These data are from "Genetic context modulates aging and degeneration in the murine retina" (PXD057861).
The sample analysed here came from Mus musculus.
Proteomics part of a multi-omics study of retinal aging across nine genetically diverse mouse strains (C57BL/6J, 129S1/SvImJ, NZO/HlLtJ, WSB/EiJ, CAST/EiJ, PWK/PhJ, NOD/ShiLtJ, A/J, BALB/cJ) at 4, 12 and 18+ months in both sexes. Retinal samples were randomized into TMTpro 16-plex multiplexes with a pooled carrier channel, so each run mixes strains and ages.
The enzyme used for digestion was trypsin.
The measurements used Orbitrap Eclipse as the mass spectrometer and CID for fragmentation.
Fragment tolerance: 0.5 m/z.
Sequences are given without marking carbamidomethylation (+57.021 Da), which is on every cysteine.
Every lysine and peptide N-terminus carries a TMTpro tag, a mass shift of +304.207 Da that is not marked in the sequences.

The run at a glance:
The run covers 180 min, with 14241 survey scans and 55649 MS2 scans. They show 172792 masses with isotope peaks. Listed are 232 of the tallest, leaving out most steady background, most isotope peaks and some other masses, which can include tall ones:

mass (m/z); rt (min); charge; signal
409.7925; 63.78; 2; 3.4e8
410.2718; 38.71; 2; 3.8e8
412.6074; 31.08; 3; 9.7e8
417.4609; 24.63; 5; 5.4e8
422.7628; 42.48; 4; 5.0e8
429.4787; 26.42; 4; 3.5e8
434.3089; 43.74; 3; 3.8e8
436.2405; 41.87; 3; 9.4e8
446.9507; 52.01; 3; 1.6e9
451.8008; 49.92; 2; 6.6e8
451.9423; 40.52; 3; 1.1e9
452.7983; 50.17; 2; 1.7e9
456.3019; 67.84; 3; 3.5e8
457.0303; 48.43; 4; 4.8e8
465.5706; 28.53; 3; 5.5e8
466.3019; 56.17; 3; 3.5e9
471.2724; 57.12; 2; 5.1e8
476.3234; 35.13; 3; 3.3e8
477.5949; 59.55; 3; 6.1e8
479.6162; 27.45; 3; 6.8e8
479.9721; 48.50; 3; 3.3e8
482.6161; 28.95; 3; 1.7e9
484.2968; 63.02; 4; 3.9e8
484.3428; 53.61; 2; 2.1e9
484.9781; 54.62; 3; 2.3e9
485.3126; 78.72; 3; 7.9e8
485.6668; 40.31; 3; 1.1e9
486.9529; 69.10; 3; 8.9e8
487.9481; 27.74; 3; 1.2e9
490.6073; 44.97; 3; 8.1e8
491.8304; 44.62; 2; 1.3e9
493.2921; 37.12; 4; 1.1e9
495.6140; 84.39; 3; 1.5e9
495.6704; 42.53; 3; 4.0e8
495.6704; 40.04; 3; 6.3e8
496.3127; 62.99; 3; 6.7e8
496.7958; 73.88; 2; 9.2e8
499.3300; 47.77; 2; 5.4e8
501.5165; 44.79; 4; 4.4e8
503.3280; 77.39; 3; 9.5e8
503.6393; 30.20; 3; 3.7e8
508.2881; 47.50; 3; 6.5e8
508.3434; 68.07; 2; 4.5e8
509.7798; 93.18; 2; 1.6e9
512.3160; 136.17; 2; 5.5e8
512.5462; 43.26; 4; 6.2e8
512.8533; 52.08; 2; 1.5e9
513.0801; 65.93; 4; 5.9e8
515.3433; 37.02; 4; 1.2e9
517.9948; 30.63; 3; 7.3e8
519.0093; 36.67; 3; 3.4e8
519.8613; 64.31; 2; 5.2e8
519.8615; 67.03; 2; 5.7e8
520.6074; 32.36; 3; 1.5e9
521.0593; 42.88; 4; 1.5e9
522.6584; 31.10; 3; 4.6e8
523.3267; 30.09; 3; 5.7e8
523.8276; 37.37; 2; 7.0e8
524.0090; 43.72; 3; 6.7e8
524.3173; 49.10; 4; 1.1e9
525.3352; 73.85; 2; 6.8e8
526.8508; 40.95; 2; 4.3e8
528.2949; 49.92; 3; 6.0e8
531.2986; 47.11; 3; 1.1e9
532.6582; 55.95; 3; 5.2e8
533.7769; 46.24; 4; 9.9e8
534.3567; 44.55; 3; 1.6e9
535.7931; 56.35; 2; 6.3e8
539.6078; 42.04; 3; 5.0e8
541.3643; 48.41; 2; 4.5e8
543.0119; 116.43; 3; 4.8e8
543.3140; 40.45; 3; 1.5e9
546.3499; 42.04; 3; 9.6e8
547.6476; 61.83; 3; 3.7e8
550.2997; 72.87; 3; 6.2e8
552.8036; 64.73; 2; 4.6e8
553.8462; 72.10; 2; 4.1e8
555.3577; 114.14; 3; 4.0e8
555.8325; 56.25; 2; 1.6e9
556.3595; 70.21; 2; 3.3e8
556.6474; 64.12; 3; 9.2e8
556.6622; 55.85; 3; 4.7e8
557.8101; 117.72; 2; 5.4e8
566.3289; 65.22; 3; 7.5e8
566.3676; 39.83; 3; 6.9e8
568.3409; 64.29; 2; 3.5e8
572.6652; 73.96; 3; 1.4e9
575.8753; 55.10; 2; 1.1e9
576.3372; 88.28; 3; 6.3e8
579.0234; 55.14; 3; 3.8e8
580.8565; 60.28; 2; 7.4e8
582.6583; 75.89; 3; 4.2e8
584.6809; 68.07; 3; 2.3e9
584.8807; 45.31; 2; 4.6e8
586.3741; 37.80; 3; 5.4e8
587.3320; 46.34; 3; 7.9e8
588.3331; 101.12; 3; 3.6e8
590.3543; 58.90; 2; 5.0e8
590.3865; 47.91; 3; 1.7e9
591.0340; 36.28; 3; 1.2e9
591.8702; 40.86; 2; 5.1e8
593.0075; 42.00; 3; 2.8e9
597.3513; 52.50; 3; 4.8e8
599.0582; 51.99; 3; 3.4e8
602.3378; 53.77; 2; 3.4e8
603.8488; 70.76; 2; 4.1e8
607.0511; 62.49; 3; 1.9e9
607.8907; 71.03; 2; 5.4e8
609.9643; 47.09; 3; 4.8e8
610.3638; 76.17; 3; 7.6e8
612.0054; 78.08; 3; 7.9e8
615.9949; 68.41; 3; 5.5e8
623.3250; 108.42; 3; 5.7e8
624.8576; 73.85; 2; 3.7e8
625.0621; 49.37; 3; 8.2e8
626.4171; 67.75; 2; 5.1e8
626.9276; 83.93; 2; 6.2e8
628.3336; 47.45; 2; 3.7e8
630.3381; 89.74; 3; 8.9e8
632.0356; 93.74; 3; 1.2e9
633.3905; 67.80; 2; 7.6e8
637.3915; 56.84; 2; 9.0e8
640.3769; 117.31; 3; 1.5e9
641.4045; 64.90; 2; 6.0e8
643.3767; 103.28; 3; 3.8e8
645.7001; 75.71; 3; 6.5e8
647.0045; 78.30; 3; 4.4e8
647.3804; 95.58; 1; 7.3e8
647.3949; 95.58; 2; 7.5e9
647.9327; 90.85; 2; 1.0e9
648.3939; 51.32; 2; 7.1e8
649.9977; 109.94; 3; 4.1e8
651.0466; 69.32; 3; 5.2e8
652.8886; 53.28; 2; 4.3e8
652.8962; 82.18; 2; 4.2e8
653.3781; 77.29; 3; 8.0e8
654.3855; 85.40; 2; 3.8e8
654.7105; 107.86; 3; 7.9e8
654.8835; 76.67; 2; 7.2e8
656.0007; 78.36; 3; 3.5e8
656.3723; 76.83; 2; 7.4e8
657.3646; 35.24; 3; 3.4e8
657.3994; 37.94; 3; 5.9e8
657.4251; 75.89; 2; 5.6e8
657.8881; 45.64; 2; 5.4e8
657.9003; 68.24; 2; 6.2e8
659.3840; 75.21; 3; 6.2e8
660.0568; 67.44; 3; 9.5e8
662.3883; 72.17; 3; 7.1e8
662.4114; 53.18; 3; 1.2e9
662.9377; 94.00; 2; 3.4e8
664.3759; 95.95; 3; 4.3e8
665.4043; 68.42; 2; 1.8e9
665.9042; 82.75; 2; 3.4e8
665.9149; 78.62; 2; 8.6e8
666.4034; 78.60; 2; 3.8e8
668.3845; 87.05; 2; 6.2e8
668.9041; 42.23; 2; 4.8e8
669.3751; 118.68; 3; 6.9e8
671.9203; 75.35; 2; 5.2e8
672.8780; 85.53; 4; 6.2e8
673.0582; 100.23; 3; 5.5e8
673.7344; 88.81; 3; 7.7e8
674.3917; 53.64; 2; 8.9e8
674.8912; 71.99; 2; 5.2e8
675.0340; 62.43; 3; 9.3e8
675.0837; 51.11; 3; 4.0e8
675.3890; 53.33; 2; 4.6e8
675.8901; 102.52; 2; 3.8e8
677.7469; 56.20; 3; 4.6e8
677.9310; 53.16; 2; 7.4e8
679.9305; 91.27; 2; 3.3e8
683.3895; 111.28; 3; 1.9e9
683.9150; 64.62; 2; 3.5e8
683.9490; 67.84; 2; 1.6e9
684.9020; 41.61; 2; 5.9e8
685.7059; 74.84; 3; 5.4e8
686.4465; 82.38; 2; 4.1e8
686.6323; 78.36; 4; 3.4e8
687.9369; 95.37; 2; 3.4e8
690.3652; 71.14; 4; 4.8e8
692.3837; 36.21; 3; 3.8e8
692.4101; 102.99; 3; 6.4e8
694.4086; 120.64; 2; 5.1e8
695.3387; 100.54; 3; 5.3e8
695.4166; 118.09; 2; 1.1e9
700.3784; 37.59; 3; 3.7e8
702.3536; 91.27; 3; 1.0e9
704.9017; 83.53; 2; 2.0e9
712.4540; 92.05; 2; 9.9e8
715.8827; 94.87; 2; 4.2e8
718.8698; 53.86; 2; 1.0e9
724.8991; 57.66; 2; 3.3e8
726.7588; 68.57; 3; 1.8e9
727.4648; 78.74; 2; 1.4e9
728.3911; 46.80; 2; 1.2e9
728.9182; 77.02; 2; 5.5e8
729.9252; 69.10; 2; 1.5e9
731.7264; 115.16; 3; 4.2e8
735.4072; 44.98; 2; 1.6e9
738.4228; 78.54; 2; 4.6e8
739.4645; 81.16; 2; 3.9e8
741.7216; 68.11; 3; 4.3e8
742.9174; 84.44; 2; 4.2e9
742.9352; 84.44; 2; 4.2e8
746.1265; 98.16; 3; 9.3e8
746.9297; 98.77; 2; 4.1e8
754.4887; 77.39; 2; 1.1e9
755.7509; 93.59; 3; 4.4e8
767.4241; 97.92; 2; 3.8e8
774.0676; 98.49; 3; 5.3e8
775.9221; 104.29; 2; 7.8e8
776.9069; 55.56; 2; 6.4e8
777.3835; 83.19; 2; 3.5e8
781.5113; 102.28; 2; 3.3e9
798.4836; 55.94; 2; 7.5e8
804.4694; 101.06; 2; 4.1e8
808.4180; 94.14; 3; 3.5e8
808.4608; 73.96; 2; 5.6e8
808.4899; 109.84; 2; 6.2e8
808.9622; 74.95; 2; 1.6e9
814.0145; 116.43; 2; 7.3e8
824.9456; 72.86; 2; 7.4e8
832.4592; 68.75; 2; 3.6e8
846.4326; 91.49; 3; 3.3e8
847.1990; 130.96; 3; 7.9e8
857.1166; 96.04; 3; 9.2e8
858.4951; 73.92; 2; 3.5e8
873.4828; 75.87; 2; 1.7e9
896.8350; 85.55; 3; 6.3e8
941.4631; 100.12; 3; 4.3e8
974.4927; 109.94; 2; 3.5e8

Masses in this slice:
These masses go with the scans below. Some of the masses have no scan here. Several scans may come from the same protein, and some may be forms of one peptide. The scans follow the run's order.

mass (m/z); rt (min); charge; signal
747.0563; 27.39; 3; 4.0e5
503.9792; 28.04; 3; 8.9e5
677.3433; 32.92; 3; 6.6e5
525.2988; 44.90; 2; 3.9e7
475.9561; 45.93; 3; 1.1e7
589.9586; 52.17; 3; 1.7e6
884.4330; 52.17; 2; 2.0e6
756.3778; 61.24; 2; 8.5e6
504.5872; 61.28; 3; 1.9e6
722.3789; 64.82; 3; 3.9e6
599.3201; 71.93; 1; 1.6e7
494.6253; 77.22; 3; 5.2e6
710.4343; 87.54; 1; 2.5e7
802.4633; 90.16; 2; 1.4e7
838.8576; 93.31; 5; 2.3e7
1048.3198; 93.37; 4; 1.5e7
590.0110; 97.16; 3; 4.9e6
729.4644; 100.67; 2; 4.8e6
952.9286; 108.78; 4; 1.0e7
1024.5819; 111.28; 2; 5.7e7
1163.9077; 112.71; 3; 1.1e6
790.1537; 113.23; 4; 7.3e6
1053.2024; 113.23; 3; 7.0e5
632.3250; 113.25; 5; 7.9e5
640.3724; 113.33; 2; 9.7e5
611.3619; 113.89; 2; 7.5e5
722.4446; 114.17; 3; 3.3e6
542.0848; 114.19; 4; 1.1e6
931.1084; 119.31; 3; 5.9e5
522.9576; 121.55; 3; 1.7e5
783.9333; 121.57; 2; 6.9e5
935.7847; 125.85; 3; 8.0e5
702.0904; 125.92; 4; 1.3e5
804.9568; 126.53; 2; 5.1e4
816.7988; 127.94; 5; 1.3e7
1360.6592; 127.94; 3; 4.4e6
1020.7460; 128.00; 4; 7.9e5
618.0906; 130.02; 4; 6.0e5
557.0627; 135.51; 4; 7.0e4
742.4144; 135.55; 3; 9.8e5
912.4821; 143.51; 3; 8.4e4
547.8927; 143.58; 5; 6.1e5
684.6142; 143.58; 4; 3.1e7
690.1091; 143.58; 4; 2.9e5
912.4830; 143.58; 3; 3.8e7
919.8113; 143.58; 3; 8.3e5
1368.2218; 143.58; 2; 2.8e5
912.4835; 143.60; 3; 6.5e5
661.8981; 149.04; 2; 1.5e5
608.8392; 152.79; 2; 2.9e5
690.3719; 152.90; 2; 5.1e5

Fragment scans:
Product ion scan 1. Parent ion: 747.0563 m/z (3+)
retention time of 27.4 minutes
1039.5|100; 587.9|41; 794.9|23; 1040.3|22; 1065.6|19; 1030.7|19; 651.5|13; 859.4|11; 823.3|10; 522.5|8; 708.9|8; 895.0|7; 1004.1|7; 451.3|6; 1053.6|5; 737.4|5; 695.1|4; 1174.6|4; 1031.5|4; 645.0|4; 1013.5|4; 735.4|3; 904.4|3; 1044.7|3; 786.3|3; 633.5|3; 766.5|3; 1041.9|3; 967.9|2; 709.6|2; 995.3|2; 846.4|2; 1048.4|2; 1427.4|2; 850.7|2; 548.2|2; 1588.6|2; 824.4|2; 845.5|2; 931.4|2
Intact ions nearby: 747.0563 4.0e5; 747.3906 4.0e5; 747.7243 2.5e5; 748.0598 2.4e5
Labelled peaks:
y_1 451.3
y_2 522.5
y_3 651.5
y_4 766.5
y_5 823.3
y_7 1065.6
y_14²⁺ 846.4
b_9 1174.6
b_9²⁺ 587.9
b_10²⁺ 645.0
b_11²⁺ 708.9
b_12²⁺ 737.4
b_13²⁺ 794.9
b_14²⁺ 859.4
b_15²⁺ 895.0
y_3-H2O 633.5
y_5 isotope 824.4
Proposed peptides:
1) SRPSQAAGDNQGDEAK: very strong

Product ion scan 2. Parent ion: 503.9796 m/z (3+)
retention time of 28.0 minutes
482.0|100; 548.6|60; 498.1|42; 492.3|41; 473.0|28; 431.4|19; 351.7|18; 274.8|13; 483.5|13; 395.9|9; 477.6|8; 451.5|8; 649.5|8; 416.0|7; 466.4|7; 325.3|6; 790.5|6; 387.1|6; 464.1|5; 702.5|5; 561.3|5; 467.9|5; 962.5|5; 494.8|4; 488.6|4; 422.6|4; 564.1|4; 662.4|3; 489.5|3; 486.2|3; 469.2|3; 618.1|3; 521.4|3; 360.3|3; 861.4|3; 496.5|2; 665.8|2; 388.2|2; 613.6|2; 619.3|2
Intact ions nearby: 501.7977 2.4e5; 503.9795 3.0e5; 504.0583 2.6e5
Labelled peaks:
y_1 451.5
y_3 649.5
b_4²⁺ 360.3
b_5 790.5
b_5²⁺ 395.9
b_6 861.4
b_6²⁺ 431.4
a_2 492.3
precursor-H2O³⁺ 498.1
Proposed peptides:
1) SQQAAAVVK: weak

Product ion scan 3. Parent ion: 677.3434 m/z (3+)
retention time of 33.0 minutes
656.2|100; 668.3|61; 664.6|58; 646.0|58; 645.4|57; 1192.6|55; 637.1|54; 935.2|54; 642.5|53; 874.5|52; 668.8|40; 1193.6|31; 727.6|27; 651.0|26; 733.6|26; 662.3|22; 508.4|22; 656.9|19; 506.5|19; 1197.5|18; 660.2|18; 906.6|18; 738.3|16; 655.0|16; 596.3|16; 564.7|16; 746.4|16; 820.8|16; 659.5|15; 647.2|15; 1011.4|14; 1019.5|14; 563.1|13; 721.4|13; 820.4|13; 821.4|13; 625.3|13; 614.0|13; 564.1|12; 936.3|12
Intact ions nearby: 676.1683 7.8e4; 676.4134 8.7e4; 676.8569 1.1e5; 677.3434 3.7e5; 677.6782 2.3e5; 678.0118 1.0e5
Labelled peaks:
y_8 874.5
y_9 1011.4
y_9²⁺ 506.5
y_10²⁺ 563.1
b_4 746.4
b_5 906.6
b_6 1019.5
b_9²⁺ 664.6
b_10²⁺ 721.4
b_12²⁺ 820.8
Proposed peptides:
1) QNAQCLHGDIAQSQR: very strong

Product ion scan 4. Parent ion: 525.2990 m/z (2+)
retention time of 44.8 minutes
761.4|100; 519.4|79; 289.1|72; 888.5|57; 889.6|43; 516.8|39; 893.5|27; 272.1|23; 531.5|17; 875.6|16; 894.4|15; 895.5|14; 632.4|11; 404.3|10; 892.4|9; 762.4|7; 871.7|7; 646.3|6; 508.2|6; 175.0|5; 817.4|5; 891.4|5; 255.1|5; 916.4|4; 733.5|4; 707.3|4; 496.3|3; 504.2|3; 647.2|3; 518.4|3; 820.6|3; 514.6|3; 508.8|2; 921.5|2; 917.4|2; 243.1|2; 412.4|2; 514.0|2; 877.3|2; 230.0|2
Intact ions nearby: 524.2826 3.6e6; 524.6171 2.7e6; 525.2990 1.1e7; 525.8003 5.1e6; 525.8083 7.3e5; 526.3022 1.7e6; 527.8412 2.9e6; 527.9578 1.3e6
Labelled peaks:
y_1 175.0
y_2 272.1
y_5 531.5
y_6 632.4
b_2 519.4
b_6 875.6
y_2-NH3 255.1
Proposed peptides:
1) ITDSGPR: very weak

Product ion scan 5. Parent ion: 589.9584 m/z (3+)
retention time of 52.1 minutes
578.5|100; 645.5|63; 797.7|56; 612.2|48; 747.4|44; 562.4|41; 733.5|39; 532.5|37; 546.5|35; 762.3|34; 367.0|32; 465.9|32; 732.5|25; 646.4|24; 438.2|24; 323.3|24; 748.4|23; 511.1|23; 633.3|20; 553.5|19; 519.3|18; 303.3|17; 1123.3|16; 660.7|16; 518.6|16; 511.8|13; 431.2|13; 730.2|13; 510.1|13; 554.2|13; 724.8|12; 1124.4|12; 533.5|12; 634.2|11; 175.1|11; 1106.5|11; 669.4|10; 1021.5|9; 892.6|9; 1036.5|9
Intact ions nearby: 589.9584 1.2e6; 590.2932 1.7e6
Labelled peaks:
y_1 175.1
y_3 303.3
y_4 431.2
y_5 546.5
y_6 633.3
y_7 747.4
y_9 1036.5
y_9²⁺ 518.6
y_10 1123.3
y_10²⁺ 562.4
b_2 532.5
b_3 645.5
b_3²⁺ 323.3
b_4 732.5
b_4²⁺ 367.0
b_5 892.6
b_6 1021.5
b_8²⁺ 612.2
b_9²⁺ 669.4
b_10²⁺ 733.5
b_11²⁺ 762.3
b_12²⁺ 797.7
y_10-NH3 1106.5
y_10-H2O²⁺ 553.5
b_9-H2O²⁺ 660.7
b_2 isotope 533.5
y_6 isotope 634.2
b_3 isotope 646.4
y_7 isotope 748.4
y_10 isotope 1124.4
Proposed peptides:
1) NLLSCENSDQGAR: very strong

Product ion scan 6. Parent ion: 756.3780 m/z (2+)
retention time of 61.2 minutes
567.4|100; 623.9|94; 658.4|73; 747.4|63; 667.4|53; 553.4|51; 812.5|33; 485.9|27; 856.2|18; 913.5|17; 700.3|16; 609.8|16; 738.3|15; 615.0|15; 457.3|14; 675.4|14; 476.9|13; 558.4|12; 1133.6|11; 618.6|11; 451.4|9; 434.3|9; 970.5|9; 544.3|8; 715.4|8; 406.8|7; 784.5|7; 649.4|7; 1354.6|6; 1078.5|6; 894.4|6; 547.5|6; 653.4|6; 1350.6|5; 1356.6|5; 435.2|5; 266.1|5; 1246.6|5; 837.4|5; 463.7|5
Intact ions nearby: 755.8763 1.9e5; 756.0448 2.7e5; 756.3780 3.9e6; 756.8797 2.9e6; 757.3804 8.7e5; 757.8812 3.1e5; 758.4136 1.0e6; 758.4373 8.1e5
Labelled peaks:
y_2 266.1
y_6 700.3
y_7 837.4
y_8 894.4
y_10 1078.5
b_1 434.3
b_2 547.5
b_3 618.6
b_4 675.4
b_5 812.5
b_5²⁺ 406.8
b_6 913.5
b_6²⁺ 457.3
b_7 970.5
b_7²⁺ 485.9
b_8 1133.6
b_8²⁺ 567.4
b_9 1246.6
b_9²⁺ 623.9
b_10²⁺ 667.4
b_7-H2O²⁺ 476.9
b_8-H2O²⁺ 558.4
b_9-H2O²⁺ 615.0
a_5 784.5
b_10-H2O²⁺ or b_4-NH3 658.4
precursor-H2O²⁺ 747.4
Proposed peptides:
1) ELAGHTGYLSC: very strong

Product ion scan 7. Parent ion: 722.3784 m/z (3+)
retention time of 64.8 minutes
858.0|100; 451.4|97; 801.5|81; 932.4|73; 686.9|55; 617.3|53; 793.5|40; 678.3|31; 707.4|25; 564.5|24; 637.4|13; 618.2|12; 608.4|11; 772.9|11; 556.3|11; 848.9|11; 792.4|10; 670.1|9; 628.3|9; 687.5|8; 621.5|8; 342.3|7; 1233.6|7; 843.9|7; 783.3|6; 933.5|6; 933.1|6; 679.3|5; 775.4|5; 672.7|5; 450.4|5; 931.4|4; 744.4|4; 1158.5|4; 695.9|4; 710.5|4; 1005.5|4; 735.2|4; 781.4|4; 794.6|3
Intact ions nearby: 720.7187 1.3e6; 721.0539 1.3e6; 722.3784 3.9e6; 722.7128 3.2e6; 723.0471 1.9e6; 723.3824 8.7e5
Labelled peaks:
y_1 451.4
y_2 564.5
y_3 621.5
y_5 793.5
y_9 1233.6
y_9²⁺ 617.3
b_4 707.4
b_6 932.4
b_8 1158.5
b_9²⁺ 637.4
b_10²⁺ 686.9
b_11²⁺ 744.4
b_12²⁺ 772.9
b_13²⁺ 801.5
b_14²⁺ 858.0
y_5-H2O 775.4
y_9-H2O²⁺ 608.4
b_9-H2O²⁺ 628.3
b_13-H2O²⁺ 792.4
b_14-H2O²⁺ 848.9
y_4 or b_10-H2O²⁺ 678.3
y_5 isotope 794.6
Proposed peptides:
1) EASDPQPEDVDGGLK: very strong

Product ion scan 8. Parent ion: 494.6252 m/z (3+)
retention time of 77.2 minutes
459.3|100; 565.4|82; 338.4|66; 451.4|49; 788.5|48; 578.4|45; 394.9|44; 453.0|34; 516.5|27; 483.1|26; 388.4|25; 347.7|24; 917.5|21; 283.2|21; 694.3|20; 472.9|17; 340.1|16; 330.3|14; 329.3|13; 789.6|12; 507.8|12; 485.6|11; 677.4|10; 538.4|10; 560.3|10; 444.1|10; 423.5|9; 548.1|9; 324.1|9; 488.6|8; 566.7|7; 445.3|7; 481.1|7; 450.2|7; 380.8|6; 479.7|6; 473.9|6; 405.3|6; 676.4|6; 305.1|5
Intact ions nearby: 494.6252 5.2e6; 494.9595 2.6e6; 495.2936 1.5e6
Labelled peaks:
y_1 451.4
y_2 565.4
y_2²⁺ 283.2
y_3 694.3
y_3²⁺ 347.7
y_5²⁺ 453.0
b_2 578.4
b_3²⁺ 338.4
b_4 788.5
b_4²⁺ 394.9
b_5 917.5
b_5²⁺ 459.3
b_6²⁺ 516.5
y_3-H2O 676.4
y_3-NH3 677.4
b_2-H2O 560.3
b_4 isotope 789.6
Proposed peptides:
1) WSPLENK: very strong

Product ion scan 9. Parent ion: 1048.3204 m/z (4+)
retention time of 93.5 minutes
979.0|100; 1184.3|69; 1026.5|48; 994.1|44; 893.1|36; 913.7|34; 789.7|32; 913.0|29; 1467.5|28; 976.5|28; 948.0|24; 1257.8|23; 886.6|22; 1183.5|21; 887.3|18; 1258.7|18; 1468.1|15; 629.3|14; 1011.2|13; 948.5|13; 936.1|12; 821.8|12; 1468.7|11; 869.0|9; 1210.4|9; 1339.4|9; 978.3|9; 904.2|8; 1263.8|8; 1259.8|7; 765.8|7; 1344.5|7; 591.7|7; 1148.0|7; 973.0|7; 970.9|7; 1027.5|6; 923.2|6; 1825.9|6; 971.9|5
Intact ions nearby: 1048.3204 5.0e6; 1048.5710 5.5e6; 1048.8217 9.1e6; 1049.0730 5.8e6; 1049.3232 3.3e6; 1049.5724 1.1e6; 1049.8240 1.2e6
Labelled peaks:
y_9 1257.8
y_9²⁺ 629.3
y_14²⁺ 913.0
y_15²⁺ 948.5
y_20²⁺ 1210.4
b_13²⁺ 970.9
b_16²⁺ 1148.0
b_16³⁺ 765.8
b_17²⁺ 1183.5
b_17³⁺ 789.7
b_18³⁺ 821.8
b_22²⁺ 1467.5
b_23³⁺ 1011.2
b_5-H2O or b_11²⁺ 886.6
y_9 isotope 1258.7
Proposed peptides:
1) TAWLQGGLAHKPAPEEAPPDEEPPKEVLAEA: strong

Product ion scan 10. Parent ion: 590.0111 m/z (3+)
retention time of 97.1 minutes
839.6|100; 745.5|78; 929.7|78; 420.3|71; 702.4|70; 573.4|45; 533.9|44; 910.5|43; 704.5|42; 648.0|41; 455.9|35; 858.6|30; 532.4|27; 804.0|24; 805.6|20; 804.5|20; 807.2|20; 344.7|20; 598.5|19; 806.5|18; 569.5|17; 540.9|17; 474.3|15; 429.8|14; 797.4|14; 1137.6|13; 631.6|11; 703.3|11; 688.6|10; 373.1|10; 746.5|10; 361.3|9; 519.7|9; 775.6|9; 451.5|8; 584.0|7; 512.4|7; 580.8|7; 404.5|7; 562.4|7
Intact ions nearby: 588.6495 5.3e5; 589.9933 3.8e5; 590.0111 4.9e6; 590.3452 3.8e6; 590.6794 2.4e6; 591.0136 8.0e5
Labelled peaks:
y_2 361.3
y_3 474.3
y_4 573.4
y_5 702.4
y_6 839.6
y_6²⁺ 420.3
y_7 910.5
y_7²⁺ 455.9
y_8²⁺ 512.4
y_9²⁺ 540.9
y_10 1137.6
y_10²⁺ 569.5
b_2 532.4
b_3 631.6
b_4 688.6
b_4²⁺ 344.7
b_5 745.5
b_6 858.6
b_6²⁺ 429.8
b_7 929.7
b_8²⁺ 533.9
b_9²⁺ 598.5
b_10²⁺ 648.0
b_11²⁺ 704.5
b_12²⁺ 797.4
precursor-H2O³⁺ 584.0
y_5 isotope 703.3
b_5 isotope 746.5
Proposed peptides:
1) LNVGGLAHEVLWR: very strong

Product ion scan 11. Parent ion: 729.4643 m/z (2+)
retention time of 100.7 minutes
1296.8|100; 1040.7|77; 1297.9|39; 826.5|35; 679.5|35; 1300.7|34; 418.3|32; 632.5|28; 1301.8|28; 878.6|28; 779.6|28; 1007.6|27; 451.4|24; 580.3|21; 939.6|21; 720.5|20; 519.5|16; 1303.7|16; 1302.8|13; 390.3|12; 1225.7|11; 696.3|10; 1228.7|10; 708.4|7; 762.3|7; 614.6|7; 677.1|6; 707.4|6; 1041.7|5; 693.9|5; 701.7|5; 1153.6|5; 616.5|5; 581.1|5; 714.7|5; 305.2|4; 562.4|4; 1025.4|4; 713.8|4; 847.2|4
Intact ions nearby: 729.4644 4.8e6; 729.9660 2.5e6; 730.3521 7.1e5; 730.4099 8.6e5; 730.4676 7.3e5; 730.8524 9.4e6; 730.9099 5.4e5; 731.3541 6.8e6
Labelled peaks:
y_1 451.4
y_4 826.5
y_5 939.6
y_6 1040.7
b_1 418.3
b_2 519.5
b_3 632.5
b_6 1007.6
b_3-H2O 614.6
a_1 390.3
precursor-H2O²⁺ 720.5
y_6 isotope 1041.7
Proposed peptides:
1) LTILFDK: moderate
2) LTLLFDK: very weak
The sequence fits with Ile and with Leu.

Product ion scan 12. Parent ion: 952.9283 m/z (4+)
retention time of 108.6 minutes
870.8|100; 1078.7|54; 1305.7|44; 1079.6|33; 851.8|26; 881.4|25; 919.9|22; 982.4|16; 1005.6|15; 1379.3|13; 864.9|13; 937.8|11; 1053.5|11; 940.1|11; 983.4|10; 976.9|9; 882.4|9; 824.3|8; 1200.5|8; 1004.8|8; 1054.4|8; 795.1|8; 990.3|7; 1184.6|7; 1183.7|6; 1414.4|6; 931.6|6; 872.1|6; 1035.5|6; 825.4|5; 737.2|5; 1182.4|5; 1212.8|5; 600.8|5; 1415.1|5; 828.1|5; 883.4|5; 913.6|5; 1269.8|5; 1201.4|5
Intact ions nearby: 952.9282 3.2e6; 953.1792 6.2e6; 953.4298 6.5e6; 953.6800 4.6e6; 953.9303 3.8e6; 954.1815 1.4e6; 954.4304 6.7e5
Labelled peaks:
y_6 737.2
y_7 824.3
y_8 881.4
y_9 982.4
y_10 1053.5
y_11 1200.5
y_11²⁺ 600.8
b_12²⁺ 795.1
b_13²⁺ 851.8
b_14²⁺ 931.6
b_16²⁺ 1078.7
b_19²⁺ 1212.8
b_20²⁺ 1269.8
b_23²⁺ 1414.4
y_10-H2O 1035.5
y_11-H2O 1182.4
y_7 isotope 825.4
y_8 isotope 882.4
y_9 isotope 983.4
y_11 isotope 1201.4
Proposed peptides:
1) QTFTGHESDIN(-17.03)AICFFPNGNAFATGSDDATCR: weak
2) Q(-17.03)TFTGHESDINAICFFPNGNAFATGSDDATCR: very weak
Too few site-determining ions to place the modification firmly.

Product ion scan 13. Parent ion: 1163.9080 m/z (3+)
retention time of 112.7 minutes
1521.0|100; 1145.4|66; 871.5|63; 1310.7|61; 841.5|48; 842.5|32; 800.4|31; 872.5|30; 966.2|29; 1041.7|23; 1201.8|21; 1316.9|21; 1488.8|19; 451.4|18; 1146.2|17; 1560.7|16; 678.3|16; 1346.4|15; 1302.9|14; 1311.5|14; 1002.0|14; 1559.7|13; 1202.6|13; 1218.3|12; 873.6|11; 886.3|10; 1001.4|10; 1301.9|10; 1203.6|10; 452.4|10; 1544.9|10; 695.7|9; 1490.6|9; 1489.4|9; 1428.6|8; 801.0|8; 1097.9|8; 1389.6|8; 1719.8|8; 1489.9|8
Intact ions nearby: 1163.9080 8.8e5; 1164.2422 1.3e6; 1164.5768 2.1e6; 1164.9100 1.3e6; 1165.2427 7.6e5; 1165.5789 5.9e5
Labelled peaks:
y_1 451.4
y_3 678.3
y_4 841.5
y_6 1041.7
y_7 1201.8
y_9 1428.6
y_13²⁺ 886.3
y_14²⁺ 966.2
y_15²⁺ 1002.0
y_19²⁺ 1218.3
b_4 800.4
b_5 871.5
b_10 1389.6
b_11 1488.8
b_12 1559.7
b_13 1719.8
b_19²⁺ 1145.4
y_4 isotope 842.5
b_5 isotope 872.5
y_7 isotope 1202.6
Proposed peptides:
1) TCAYAPSGNYVACGGLDNICSIYNLK: very strong

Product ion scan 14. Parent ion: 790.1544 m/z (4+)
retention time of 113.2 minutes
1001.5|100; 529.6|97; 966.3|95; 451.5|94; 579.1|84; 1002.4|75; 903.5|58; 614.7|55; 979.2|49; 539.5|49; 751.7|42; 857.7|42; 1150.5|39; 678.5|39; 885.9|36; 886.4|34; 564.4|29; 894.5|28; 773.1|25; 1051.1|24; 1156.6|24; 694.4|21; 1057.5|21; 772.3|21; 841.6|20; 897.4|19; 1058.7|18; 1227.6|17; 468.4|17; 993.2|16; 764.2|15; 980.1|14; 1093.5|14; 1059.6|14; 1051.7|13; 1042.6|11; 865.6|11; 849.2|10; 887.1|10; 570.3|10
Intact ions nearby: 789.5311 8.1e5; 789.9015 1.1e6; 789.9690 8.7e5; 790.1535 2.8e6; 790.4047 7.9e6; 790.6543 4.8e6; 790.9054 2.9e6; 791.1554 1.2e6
Compared with scan 13, the neutral mass is about 332.11 Da lighter. Shared peaks include that scan's y_1, y_3, y_4, y_13²⁺, y_14²⁺ and y_15²⁺. Moved by the same mass, divided by the ion's charge: that scan's b_4 to 468.4 (b_1 here), b_10 to 1057.5 (b_7 here), b_11 to 1156.6 (b_8 here), b_12 to 1227.6 (b_9 here), b_19²⁺ to 979.2 (b_16²⁺ here).
Labelled peaks:
y_1 451.5
y_2 564.4
y_3 678.5
y_4 841.6
y_12²⁺ 857.7
y_13²⁺ 885.9
y_14²⁺ 966.3
y_15²⁺ 1001.5
y_16²⁺ 1051.1
b_1 468.4
b_6 894.5
b_7 1057.5
b_8 1156.6
b_9 1227.6
b_10²⁺ 694.4
b_12²⁺ 751.7
b_14²⁺ 865.6
b_16²⁺ 979.2
b_18-H2O²⁺ 1093.5
b_7 isotope 1058.7
Proposed peptides:
1) YAPSGNYVACGGLDNICSIYNLK: very strong

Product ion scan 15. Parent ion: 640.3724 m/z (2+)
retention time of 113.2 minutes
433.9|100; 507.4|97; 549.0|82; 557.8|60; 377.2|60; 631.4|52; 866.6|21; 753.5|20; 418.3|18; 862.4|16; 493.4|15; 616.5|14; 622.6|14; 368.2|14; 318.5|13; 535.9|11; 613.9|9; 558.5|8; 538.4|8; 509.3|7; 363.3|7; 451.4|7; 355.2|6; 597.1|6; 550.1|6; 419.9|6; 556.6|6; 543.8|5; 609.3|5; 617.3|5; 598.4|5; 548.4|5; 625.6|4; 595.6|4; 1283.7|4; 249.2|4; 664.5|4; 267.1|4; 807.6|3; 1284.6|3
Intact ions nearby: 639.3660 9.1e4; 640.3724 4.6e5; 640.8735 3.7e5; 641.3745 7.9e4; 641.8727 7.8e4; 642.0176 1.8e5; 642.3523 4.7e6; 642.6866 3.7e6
Labelled peaks:
y_2 267.1
y_5 664.5
y_7 862.4
b_1 418.3
b_3 616.5
b_4 753.5
b_4²⁺ 377.2
b_5 866.6
b_5²⁺ 433.9
b_6²⁺ 507.4
b_7²⁺ 557.8
y_2-H2O 249.2
y_4-H2O 509.3
b_3-H2O 598.4
b_4-H2O²⁺ 368.2
b_7-H2O²⁺ 549.0
precursor-H2O²⁺ 631.4
b_3 isotope 617.3
Proposed peptides:
1) IPTHLFTF: very strong

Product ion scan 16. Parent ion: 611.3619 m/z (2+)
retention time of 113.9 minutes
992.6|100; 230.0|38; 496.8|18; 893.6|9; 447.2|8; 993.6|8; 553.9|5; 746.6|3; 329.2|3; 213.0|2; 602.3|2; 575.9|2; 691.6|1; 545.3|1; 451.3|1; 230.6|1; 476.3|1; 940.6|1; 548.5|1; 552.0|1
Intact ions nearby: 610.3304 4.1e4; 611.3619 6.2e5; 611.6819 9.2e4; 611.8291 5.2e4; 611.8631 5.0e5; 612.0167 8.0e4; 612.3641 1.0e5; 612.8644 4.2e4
Labelled peaks:
y_3 230.0
y_4 329.2
b_5 746.6
b_6 893.6
b_7 992.6
y_3-NH3 213.0
b_7 isotope 993.6
Proposed peptides:
1) TGLLGFVGPG: moderate
2) TGLLGFVPGG: very weak
These differ by one swap of neighbours.

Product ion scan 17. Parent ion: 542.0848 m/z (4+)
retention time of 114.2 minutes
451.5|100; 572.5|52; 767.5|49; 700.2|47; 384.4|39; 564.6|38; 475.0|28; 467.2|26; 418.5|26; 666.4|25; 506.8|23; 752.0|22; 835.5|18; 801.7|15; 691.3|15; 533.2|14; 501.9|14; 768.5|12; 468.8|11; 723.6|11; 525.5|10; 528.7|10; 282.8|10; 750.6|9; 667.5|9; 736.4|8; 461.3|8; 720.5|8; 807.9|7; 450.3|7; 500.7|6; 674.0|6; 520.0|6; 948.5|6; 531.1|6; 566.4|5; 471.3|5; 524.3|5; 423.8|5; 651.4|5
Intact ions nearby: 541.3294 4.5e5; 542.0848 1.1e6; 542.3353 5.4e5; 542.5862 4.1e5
Labelled peaks:
y_1 451.5
y_2 564.6
y_2²⁺ 282.8
y_4 720.5
y_10²⁺ 651.4
y_11²⁺ 700.2
y_12²⁺ 750.6
b_3 666.4
b_4 767.5
b_4²⁺ 384.4
b_10²⁺ 674.0
b_11²⁺ 723.6
b_12²⁺ 752.0
b_13²⁺ or y_5-H2O 801.7
b_3 isotope 667.5
b_4 isotope 768.5
Proposed peptides:
1) FTITPPSAQVVGVLK: very strong

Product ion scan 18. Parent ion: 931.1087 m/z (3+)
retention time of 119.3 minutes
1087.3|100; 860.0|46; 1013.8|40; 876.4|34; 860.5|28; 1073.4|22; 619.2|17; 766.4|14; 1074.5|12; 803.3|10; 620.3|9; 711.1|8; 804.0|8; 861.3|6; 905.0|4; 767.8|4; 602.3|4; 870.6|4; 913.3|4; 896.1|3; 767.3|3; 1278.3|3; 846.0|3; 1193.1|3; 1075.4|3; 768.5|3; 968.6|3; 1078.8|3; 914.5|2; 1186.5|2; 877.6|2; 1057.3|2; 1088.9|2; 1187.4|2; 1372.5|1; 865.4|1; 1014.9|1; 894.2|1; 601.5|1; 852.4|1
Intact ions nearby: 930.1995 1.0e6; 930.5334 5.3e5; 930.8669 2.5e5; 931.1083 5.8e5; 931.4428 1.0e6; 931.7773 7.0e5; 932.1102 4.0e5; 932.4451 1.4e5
Labelled peaks:
y_6 619.2
y_7 766.4
y_8 913.3
y_9 1073.4
b_10²⁺ 711.1
b_11²⁺ 767.8
b_12²⁺ 803.3
b_13²⁺ 860.0
b_15²⁺ 1013.8
b_16²⁺ 1087.3
b_20²⁺ 1278.3
y_6-NH3 602.3
y_6 isotope 620.3
y_7 isotope 767.3
y_9 isotope 1074.5
Proposed peptides:
1) QTFTGHESDINAICFFPNGNAF: strong

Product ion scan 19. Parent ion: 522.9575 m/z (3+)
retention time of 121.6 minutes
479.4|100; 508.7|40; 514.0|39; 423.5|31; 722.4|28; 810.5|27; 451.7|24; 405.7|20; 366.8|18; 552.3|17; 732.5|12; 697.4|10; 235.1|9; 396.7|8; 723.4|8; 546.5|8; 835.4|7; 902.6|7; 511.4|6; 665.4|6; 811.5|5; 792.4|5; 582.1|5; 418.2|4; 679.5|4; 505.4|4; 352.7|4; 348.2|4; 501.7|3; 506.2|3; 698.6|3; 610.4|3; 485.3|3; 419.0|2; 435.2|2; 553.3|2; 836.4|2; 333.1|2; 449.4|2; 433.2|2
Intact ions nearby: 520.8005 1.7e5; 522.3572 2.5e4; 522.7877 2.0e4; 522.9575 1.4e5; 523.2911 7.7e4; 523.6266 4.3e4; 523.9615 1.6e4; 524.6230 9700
Labelled peaks:
y_4 552.3
y_5 665.4
y_6 722.4
y_7 835.4
y_7²⁺ 418.2
y_8²⁺ 511.4
b_2 546.5
b_3 732.5
b_3²⁺ 366.8
b_4²⁺ 423.5
b_5 902.6
b_5²⁺ 451.7
b_6²⁺ 508.7
b_7²⁺ 582.1
y_6-H2O²⁺ 352.7
y_4 isotope 553.3
y_6 isotope 723.4
y_7 isotope 836.4
Proposed peptides:
1) QIWLGLFDDR: very strong

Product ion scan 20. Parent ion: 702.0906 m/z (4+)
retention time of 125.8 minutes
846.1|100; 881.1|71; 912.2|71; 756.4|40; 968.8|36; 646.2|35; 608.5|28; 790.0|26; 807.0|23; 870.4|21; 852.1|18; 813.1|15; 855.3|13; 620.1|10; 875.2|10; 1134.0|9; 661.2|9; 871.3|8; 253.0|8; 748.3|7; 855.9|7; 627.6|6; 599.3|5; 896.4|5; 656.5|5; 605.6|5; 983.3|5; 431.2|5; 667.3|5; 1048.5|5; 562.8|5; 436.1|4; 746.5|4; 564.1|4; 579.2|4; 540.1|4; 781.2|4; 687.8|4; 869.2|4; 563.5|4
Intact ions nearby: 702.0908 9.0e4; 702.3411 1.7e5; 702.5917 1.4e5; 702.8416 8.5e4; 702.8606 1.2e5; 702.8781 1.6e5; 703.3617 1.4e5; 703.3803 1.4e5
Labelled peaks:
y_2 253.0
y_5 540.1
y_8 870.4
y_9 983.3
b_4 748.3
b_12²⁺ 855.3
b_13²⁺ 912.2
b_14²⁺ 968.8
b_15²⁺ 1048.5
b_17²⁺ 1134.0
y_8 isotope 871.3
Proposed peptides:
1) ADQELMTYSHDNIICGITSVSF: strong

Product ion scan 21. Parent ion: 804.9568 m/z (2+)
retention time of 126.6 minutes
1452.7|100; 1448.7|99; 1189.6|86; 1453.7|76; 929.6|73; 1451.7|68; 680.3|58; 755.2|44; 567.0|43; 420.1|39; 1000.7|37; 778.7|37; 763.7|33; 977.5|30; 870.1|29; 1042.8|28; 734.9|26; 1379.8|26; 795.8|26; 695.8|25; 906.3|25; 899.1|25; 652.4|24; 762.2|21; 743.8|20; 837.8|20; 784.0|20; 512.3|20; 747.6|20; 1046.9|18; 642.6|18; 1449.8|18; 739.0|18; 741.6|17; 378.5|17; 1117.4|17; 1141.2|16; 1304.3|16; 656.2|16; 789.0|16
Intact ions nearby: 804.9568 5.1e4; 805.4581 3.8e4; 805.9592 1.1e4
Labelled peaks:
y_8 929.6
y_10 1189.6
b_1 420.1
b_3 680.3
b_6 977.5
a_3 652.4
precursor-H2O²⁺ 795.8
Proposed peptides:
1) DFLPSLWASIR: strong

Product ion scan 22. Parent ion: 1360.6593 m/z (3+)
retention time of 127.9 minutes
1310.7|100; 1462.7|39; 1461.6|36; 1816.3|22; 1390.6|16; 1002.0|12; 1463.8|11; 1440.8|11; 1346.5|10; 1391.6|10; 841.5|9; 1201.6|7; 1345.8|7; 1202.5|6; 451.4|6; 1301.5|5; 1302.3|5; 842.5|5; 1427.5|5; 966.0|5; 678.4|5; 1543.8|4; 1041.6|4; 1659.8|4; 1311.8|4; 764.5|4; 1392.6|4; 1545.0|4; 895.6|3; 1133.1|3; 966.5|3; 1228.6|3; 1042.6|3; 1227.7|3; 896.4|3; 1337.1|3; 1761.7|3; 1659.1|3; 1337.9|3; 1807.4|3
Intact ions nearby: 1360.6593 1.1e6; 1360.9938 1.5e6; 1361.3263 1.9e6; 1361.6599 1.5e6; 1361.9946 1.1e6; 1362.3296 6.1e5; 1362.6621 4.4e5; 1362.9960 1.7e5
Against scan 13, this peptide measures about 590.25 Da heavier. Recurring here: that scan's y_1, y_3, y_4, y_6, y_7, y_14²⁺ and y_15²⁺. Moved by the same mass: scan 13's b_4 to 1390.6 (b_9 here), b_5 to 1461.6 (b_10 here).
Labelled peaks:
y_1 451.4
y_3 678.4
y_4 841.5
y_6 1041.6
y_7 1201.6
y_10 1543.8
y_14²⁺ 966.0
y_15²⁺ 1002.0
y_17²⁺ 1133.1
y_22²⁺ 1345.8
y_24²⁺ 1462.7
b_4 764.5
b_5 895.6
b_8 1227.7
b_9 1390.6
b_10 1461.6
y_4 isotope 842.5
y_6 isotope 1042.6
y_7 isotope 1202.5
b_9 isotope 1391.6
Proposed peptides:
1) SSWVMTCAYAPSGNYVACGGLDNICSIYNLK: very strong

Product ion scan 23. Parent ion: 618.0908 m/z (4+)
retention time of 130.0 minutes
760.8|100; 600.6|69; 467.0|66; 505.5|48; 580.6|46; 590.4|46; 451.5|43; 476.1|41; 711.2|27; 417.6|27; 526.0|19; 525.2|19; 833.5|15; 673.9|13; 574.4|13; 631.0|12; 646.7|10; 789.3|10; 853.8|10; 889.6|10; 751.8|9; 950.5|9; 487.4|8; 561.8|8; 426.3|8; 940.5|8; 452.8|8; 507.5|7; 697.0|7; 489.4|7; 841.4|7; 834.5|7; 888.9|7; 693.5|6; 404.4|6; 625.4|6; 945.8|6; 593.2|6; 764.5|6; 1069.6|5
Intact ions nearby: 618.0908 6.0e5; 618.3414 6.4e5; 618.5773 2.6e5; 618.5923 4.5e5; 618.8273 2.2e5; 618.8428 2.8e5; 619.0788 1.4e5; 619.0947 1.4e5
Labelled peaks:
y_1 451.5
y_2 580.6
y_3 693.5
y_9²⁺ 646.7
y_10²⁺ 711.2
y_11²⁺ 760.8
b_6 950.5
b_6²⁺ 476.1
b_12²⁺ 789.3
b_15²⁺ 945.8
y_11-H2O²⁺ 751.8
b_5-H2O 833.5
b_10-H2O²⁺ 673.9
y_13²⁺ or b_13²⁺ 853.8
b_5-H2O isotope 834.5
Proposed peptides:
1) GLCESVVEADLVEALEK: strong

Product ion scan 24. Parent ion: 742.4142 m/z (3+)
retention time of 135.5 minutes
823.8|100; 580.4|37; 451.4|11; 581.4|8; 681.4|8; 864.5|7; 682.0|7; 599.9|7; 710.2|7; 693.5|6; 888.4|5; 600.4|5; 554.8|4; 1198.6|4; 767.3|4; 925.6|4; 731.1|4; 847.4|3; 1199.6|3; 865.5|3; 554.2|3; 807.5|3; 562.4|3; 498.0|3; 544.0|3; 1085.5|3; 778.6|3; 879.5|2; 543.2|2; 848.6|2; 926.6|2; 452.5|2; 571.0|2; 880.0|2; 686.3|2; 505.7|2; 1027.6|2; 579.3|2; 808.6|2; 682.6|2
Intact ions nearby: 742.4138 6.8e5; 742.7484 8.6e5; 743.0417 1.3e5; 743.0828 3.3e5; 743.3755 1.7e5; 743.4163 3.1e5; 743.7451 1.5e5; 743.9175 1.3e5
Labelled peaks:
y_1 451.4
y_2 580.4
y_3 693.5
y_4 807.5
y_5 864.5
y_6 1027.6
b_4 778.6
b_5 925.6
b_6 1085.5
b_6²⁺ 543.2
b_7 1198.6
b_7²⁺ 599.9
b_8²⁺ 681.4
b_11²⁺ 823.8
y_5-NH3 847.4
y_1 isotope 452.5
y_2 isotope 581.4
y_4 isotope 808.6
y_5-NH3 isotope 848.6
y_5 isotope 865.5
b_5 isotope 926.6
b_7 isotope 1199.6
Proposed peptides:
1) VFNLFCLYGNIEK: very strong

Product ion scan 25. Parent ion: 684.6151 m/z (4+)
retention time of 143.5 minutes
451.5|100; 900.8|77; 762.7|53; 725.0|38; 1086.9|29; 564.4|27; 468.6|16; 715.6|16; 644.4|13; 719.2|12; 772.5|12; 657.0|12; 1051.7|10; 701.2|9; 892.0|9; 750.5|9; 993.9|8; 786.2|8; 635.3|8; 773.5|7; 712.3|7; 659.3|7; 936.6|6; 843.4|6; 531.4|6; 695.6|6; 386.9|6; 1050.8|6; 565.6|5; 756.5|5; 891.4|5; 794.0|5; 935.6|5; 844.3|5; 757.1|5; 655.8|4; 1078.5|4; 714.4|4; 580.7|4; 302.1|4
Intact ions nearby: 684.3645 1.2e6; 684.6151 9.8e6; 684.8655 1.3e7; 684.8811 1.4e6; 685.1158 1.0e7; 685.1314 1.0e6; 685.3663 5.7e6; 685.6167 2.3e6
Labelled peaks:
y_1 451.5
y_2 564.4
y_3 635.3
y_4 750.5
y_5 936.6
y_9²⁺ 712.3
y_10²⁺ 786.2
y_11²⁺ 843.4
b_2 531.4
b_3 644.4
b_4 715.6
b_5 772.5
b_6 935.6
b_7 1050.8
b_9²⁺ 657.0
b_11²⁺ 794.0
b_14²⁺ 993.9
b_16²⁺ 1086.9
b_6²⁺ or y_5²⁺ 468.6
b_13²⁺ or y_12²⁺ 900.8
y_2 isotope 565.6
b_5 isotope 773.5
Proposed peptides:
1) LLLAGYDDFNCNVWDALK: very strong

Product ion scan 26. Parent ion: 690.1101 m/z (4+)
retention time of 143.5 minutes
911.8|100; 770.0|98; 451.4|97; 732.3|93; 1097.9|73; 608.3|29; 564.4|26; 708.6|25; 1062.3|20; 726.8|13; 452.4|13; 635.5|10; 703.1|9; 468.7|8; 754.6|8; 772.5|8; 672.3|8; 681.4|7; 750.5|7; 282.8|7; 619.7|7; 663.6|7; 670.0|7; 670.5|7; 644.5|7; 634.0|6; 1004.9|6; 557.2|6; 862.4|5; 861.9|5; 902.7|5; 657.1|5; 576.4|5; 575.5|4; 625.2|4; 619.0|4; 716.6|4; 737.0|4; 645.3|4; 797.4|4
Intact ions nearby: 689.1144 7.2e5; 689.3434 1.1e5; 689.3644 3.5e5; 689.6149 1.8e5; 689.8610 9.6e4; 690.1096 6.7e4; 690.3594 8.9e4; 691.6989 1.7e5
Compared with scan 25, this peptide measures about 21.98 Da heavier. Shared peaks include that scan's b_3, b_5, y_1, y_2, y_3 and y_4. Moved by the same mass, divided by the ion's charge: that scan's b_16²⁺ to 1097.9.
Labelled peaks:
y_1 451.4
y_2 564.4
y_2²⁺ 282.8
y_3 635.5
y_4 750.5
y_7²⁺ 575.5
b_3 644.5
b_5 772.5
b_12²⁺ 861.9
b_15²⁺ 1062.3
b_16²⁺ 1097.9
b_5-H2O 754.6
y_5²⁺ or b_6²⁺ 468.7
y_12²⁺ or b_13²⁺ 911.8
y_1 isotope 452.4
Proposed peptides:
1) LLLAGYDDFNCNVWDALK plus a sodium ion in place of a proton (+21.982 Da), site not determined: strong

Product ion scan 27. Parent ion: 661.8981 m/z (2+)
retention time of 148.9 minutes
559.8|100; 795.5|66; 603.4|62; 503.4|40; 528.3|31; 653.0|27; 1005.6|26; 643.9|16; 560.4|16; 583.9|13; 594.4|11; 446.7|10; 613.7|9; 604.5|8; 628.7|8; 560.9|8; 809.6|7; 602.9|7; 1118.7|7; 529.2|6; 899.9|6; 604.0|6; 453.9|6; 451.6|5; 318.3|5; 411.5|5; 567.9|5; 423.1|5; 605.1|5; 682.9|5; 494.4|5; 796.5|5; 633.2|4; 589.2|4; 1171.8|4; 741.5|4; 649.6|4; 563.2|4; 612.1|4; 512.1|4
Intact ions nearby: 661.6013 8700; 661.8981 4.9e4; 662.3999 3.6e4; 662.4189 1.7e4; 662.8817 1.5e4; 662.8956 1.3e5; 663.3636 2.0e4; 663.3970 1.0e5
Labelled peaks:
y_3 318.3
y_5 528.3
b_4 795.5
b_6 1005.6
b_7 1118.7
precursor-H2O²⁺ 653.0
y_5 isotope 529.2
b_4 isotope 796.5
Proposed peptides:
1) TEFLPLLSV: moderate

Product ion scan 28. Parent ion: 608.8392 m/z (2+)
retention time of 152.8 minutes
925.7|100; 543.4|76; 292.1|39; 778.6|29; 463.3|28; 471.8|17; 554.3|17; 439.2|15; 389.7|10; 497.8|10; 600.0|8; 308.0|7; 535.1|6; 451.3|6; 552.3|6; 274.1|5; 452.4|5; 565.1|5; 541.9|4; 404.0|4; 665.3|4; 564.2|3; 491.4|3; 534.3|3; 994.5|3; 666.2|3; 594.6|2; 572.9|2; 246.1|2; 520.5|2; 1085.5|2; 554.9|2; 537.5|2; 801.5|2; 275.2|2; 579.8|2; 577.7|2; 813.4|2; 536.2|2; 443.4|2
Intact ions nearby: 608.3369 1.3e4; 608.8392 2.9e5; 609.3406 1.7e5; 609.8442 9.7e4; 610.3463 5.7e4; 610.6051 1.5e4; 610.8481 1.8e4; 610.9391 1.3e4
Against scan 24, this peptide measures about 1008.56 Da lighter. Shared peaks include scan 24's b_4, b_5 and b_6.
Labelled peaks:
y_2 292.1
y_3 439.2
y_4 552.3
b_3 665.3
b_4 778.6
b_5 925.7
b_6 1085.5
y_2-H2O 274.1
precursor-H2O²⁺ 600.0
Proposed peptides:
1) VFNLFCL: very strong

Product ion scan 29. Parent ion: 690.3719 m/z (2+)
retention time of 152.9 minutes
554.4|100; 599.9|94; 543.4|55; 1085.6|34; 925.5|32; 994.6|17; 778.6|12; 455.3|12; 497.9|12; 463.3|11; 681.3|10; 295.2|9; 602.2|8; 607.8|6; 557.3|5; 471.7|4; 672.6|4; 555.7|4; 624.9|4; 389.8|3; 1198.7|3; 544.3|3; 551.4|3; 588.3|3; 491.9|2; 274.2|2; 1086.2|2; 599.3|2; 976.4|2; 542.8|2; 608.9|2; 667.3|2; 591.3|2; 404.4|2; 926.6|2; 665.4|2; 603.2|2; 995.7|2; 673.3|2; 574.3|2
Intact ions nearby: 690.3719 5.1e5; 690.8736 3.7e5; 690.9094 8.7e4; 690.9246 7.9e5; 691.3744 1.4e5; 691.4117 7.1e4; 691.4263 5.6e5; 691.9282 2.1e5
Relative to scan 28, this peptide measures about 163.07 Da heavier. Recurring here: that scan's b_3, b_4, b_5 and b_6. Moved by the same mass: scan 28's y_2 to 455.3 (y_3 here), y_3 to 602.2 (y_4 here).
Labelled peaks:
y_2 295.2
y_3 455.3
y_4 602.2
y_7 976.4
b_1 404.4
b_2 551.4
b_3 665.4
b_4 778.6
b_5 925.5
b_6 1085.6
b_7 1198.7
precursor-H2O²⁺ 681.3
y_4 isotope 603.2
b_5 isotope 926.6
Proposed peptides:
1) VFNLFCLY: very strong

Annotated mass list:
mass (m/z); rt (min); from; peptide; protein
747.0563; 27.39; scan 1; SRPSQAAGDNQGDEAK; Thrap3
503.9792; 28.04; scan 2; SQQAAAVVK (uncertain); Adsl, if the peptide is right
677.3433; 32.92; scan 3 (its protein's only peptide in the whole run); QNAQCLHGDIAQSQR; Ddx50 (rests on one peptide)
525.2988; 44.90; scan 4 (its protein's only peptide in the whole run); ITDSGPR (only a guess); env, if the peptide is right (rests on one peptide)
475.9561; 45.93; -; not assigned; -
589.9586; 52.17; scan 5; NLLSCENSDQGAR; Gad1
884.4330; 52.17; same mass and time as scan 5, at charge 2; NLLSCENSDQGAR; Gad1
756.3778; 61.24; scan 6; ELAGHTGYLSC; Gnb1
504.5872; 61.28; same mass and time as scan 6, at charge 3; ELAGHTGYLSC; Gnb1
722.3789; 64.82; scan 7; EASDPQPEDVDGGLK; Capza1
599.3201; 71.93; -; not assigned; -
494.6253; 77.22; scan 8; WSPLENK; Arpc1a
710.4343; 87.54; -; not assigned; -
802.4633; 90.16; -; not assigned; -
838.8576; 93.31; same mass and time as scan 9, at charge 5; TAWLQGGLAHKPAPEEAPPDEEPPKEVLAEA; Rom1
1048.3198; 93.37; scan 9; TAWLQGGLAHKPAPEEAPPDEEPPKEVLAEA; Rom1
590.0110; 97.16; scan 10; LNVGGLAHEVLWR; Kcnb1
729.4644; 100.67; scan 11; LTILFDK (I or L uncertain); MKIAA0357 protein (Q80U29)
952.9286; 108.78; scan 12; QTFTGHESDIN(-17.03)AICFFPNGNAFATGSDDATCR (uncertain); Gnb1, if the peptide is right
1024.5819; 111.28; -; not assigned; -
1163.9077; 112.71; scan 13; TCAYAPSGNYVACGGLDNICSIYNLK; Gnb1 (or a close relative)
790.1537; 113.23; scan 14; YAPSGNYVACGGLDNICSIYNLK; Gnb1 (or a close relative)
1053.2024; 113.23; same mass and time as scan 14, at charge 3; YAPSGNYVACGGLDNICSIYNLK; Gnb1 (or a close relative)
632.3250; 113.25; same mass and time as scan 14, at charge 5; YAPSGNYVACGGLDNICSIYNLK; Gnb1 (or a close relative)
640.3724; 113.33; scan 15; IPTHLFTF; RO60
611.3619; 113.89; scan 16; TGLLGFVGPG (uncertain); Dip2c, if the peptide is right
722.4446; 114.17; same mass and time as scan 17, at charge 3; FTITPPSAQVVGVLK; Capza1
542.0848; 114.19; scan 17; FTITPPSAQVVGVLK; Capza1
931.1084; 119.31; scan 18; QTFTGHESDINAICFFPNGNAF; Gnb1
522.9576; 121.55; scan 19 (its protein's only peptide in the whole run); QIWLGLFDDR; Agfg1 (rests on one peptide)
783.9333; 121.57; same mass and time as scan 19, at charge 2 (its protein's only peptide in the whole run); QIWLGLFDDR; Agfg1 (rests on one peptide)
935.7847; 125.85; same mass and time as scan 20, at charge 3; ADQELMTYSHDNIICGITSVSF; Gnb1
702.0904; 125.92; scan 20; ADQELMTYSHDNIICGITSVSF; Gnb1
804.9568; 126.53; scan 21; DFLPSLWASIR; Mms19
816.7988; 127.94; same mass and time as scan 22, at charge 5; SSWVMTCAYAPSGNYVACGGLDNICSIYNLK; Gnb1 (or a close relative)
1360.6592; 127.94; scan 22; SSWVMTCAYAPSGNYVACGGLDNICSIYNLK; Gnb1 (or a close relative)
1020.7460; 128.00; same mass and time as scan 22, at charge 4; SSWVMTCAYAPSGNYVACGGLDNICSIYNLK; Gnb1 (or a close relative)
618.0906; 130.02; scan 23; GLCESVVEADLVEALEK; Hnrnpll
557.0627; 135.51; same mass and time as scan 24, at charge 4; VFNLFCLYGNIEK; Hnrnpll
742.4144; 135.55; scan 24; VFNLFCLYGNIEK; Hnrnpll
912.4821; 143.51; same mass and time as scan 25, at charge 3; LLLAGYDDFNCNVWDALK; Gnb1
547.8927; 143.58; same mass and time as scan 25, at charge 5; LLLAGYDDFNCNVWDALK; Gnb1
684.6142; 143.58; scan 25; LLLAGYDDFNCNVWDALK; Gnb1
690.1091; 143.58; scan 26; LLLAGYDDFNCNVWDALK, carrying a sodium ion in place of a proton (+21.982 Da) at an undetermined site; Gnb1
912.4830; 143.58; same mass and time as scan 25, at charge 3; LLLAGYDDFNCNVWDALK; Gnb1
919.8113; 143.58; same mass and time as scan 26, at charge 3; LLLAGYDDFNCNVWDALK + a sodium ion in place of a proton (+21.982 Da) (site open); Gnb1
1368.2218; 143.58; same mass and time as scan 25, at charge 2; LLLAGYDDFNCNVWDALK; Gnb1
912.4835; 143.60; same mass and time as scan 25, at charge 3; LLLAGYDDFNCNVWDALK; Gnb1
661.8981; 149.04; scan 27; TEFLPLLSV (uncertain); Arpc1a, if the peptide is right
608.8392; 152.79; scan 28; VFNLFCL; Hnrnpll
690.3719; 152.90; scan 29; VFNLFCLY; Hnrnpll

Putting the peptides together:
- Scans 6, 13, 14, 18, 20, 22, 25 and 26: 7 peptides of Guanine nucleotide-binding protein G(I)/G(S)/G(T) subunit beta-1 (Gnb1, P62874). These scans cover residues 97-127, 138-148, 220-241, 257-278 and 284-301 of its 340 residues. 3 of the peptides could also come from a close relative. Scan 12 may belong here too.
- Scans 7 and 17: 2 peptides of F-actin-capping protein subunit alpha-1 (Capza1, P47753). These scans cover residues 104-118 and 179-193 of its 286 residues.
- Scans 23, 24, 28 and 29: 4 peptides of Heterogeneous nuclear ribonucleoprotein L-like (Hnrnpll, Q921F4). These scans cover residues 131-147 and 401-413 of its 591 residues.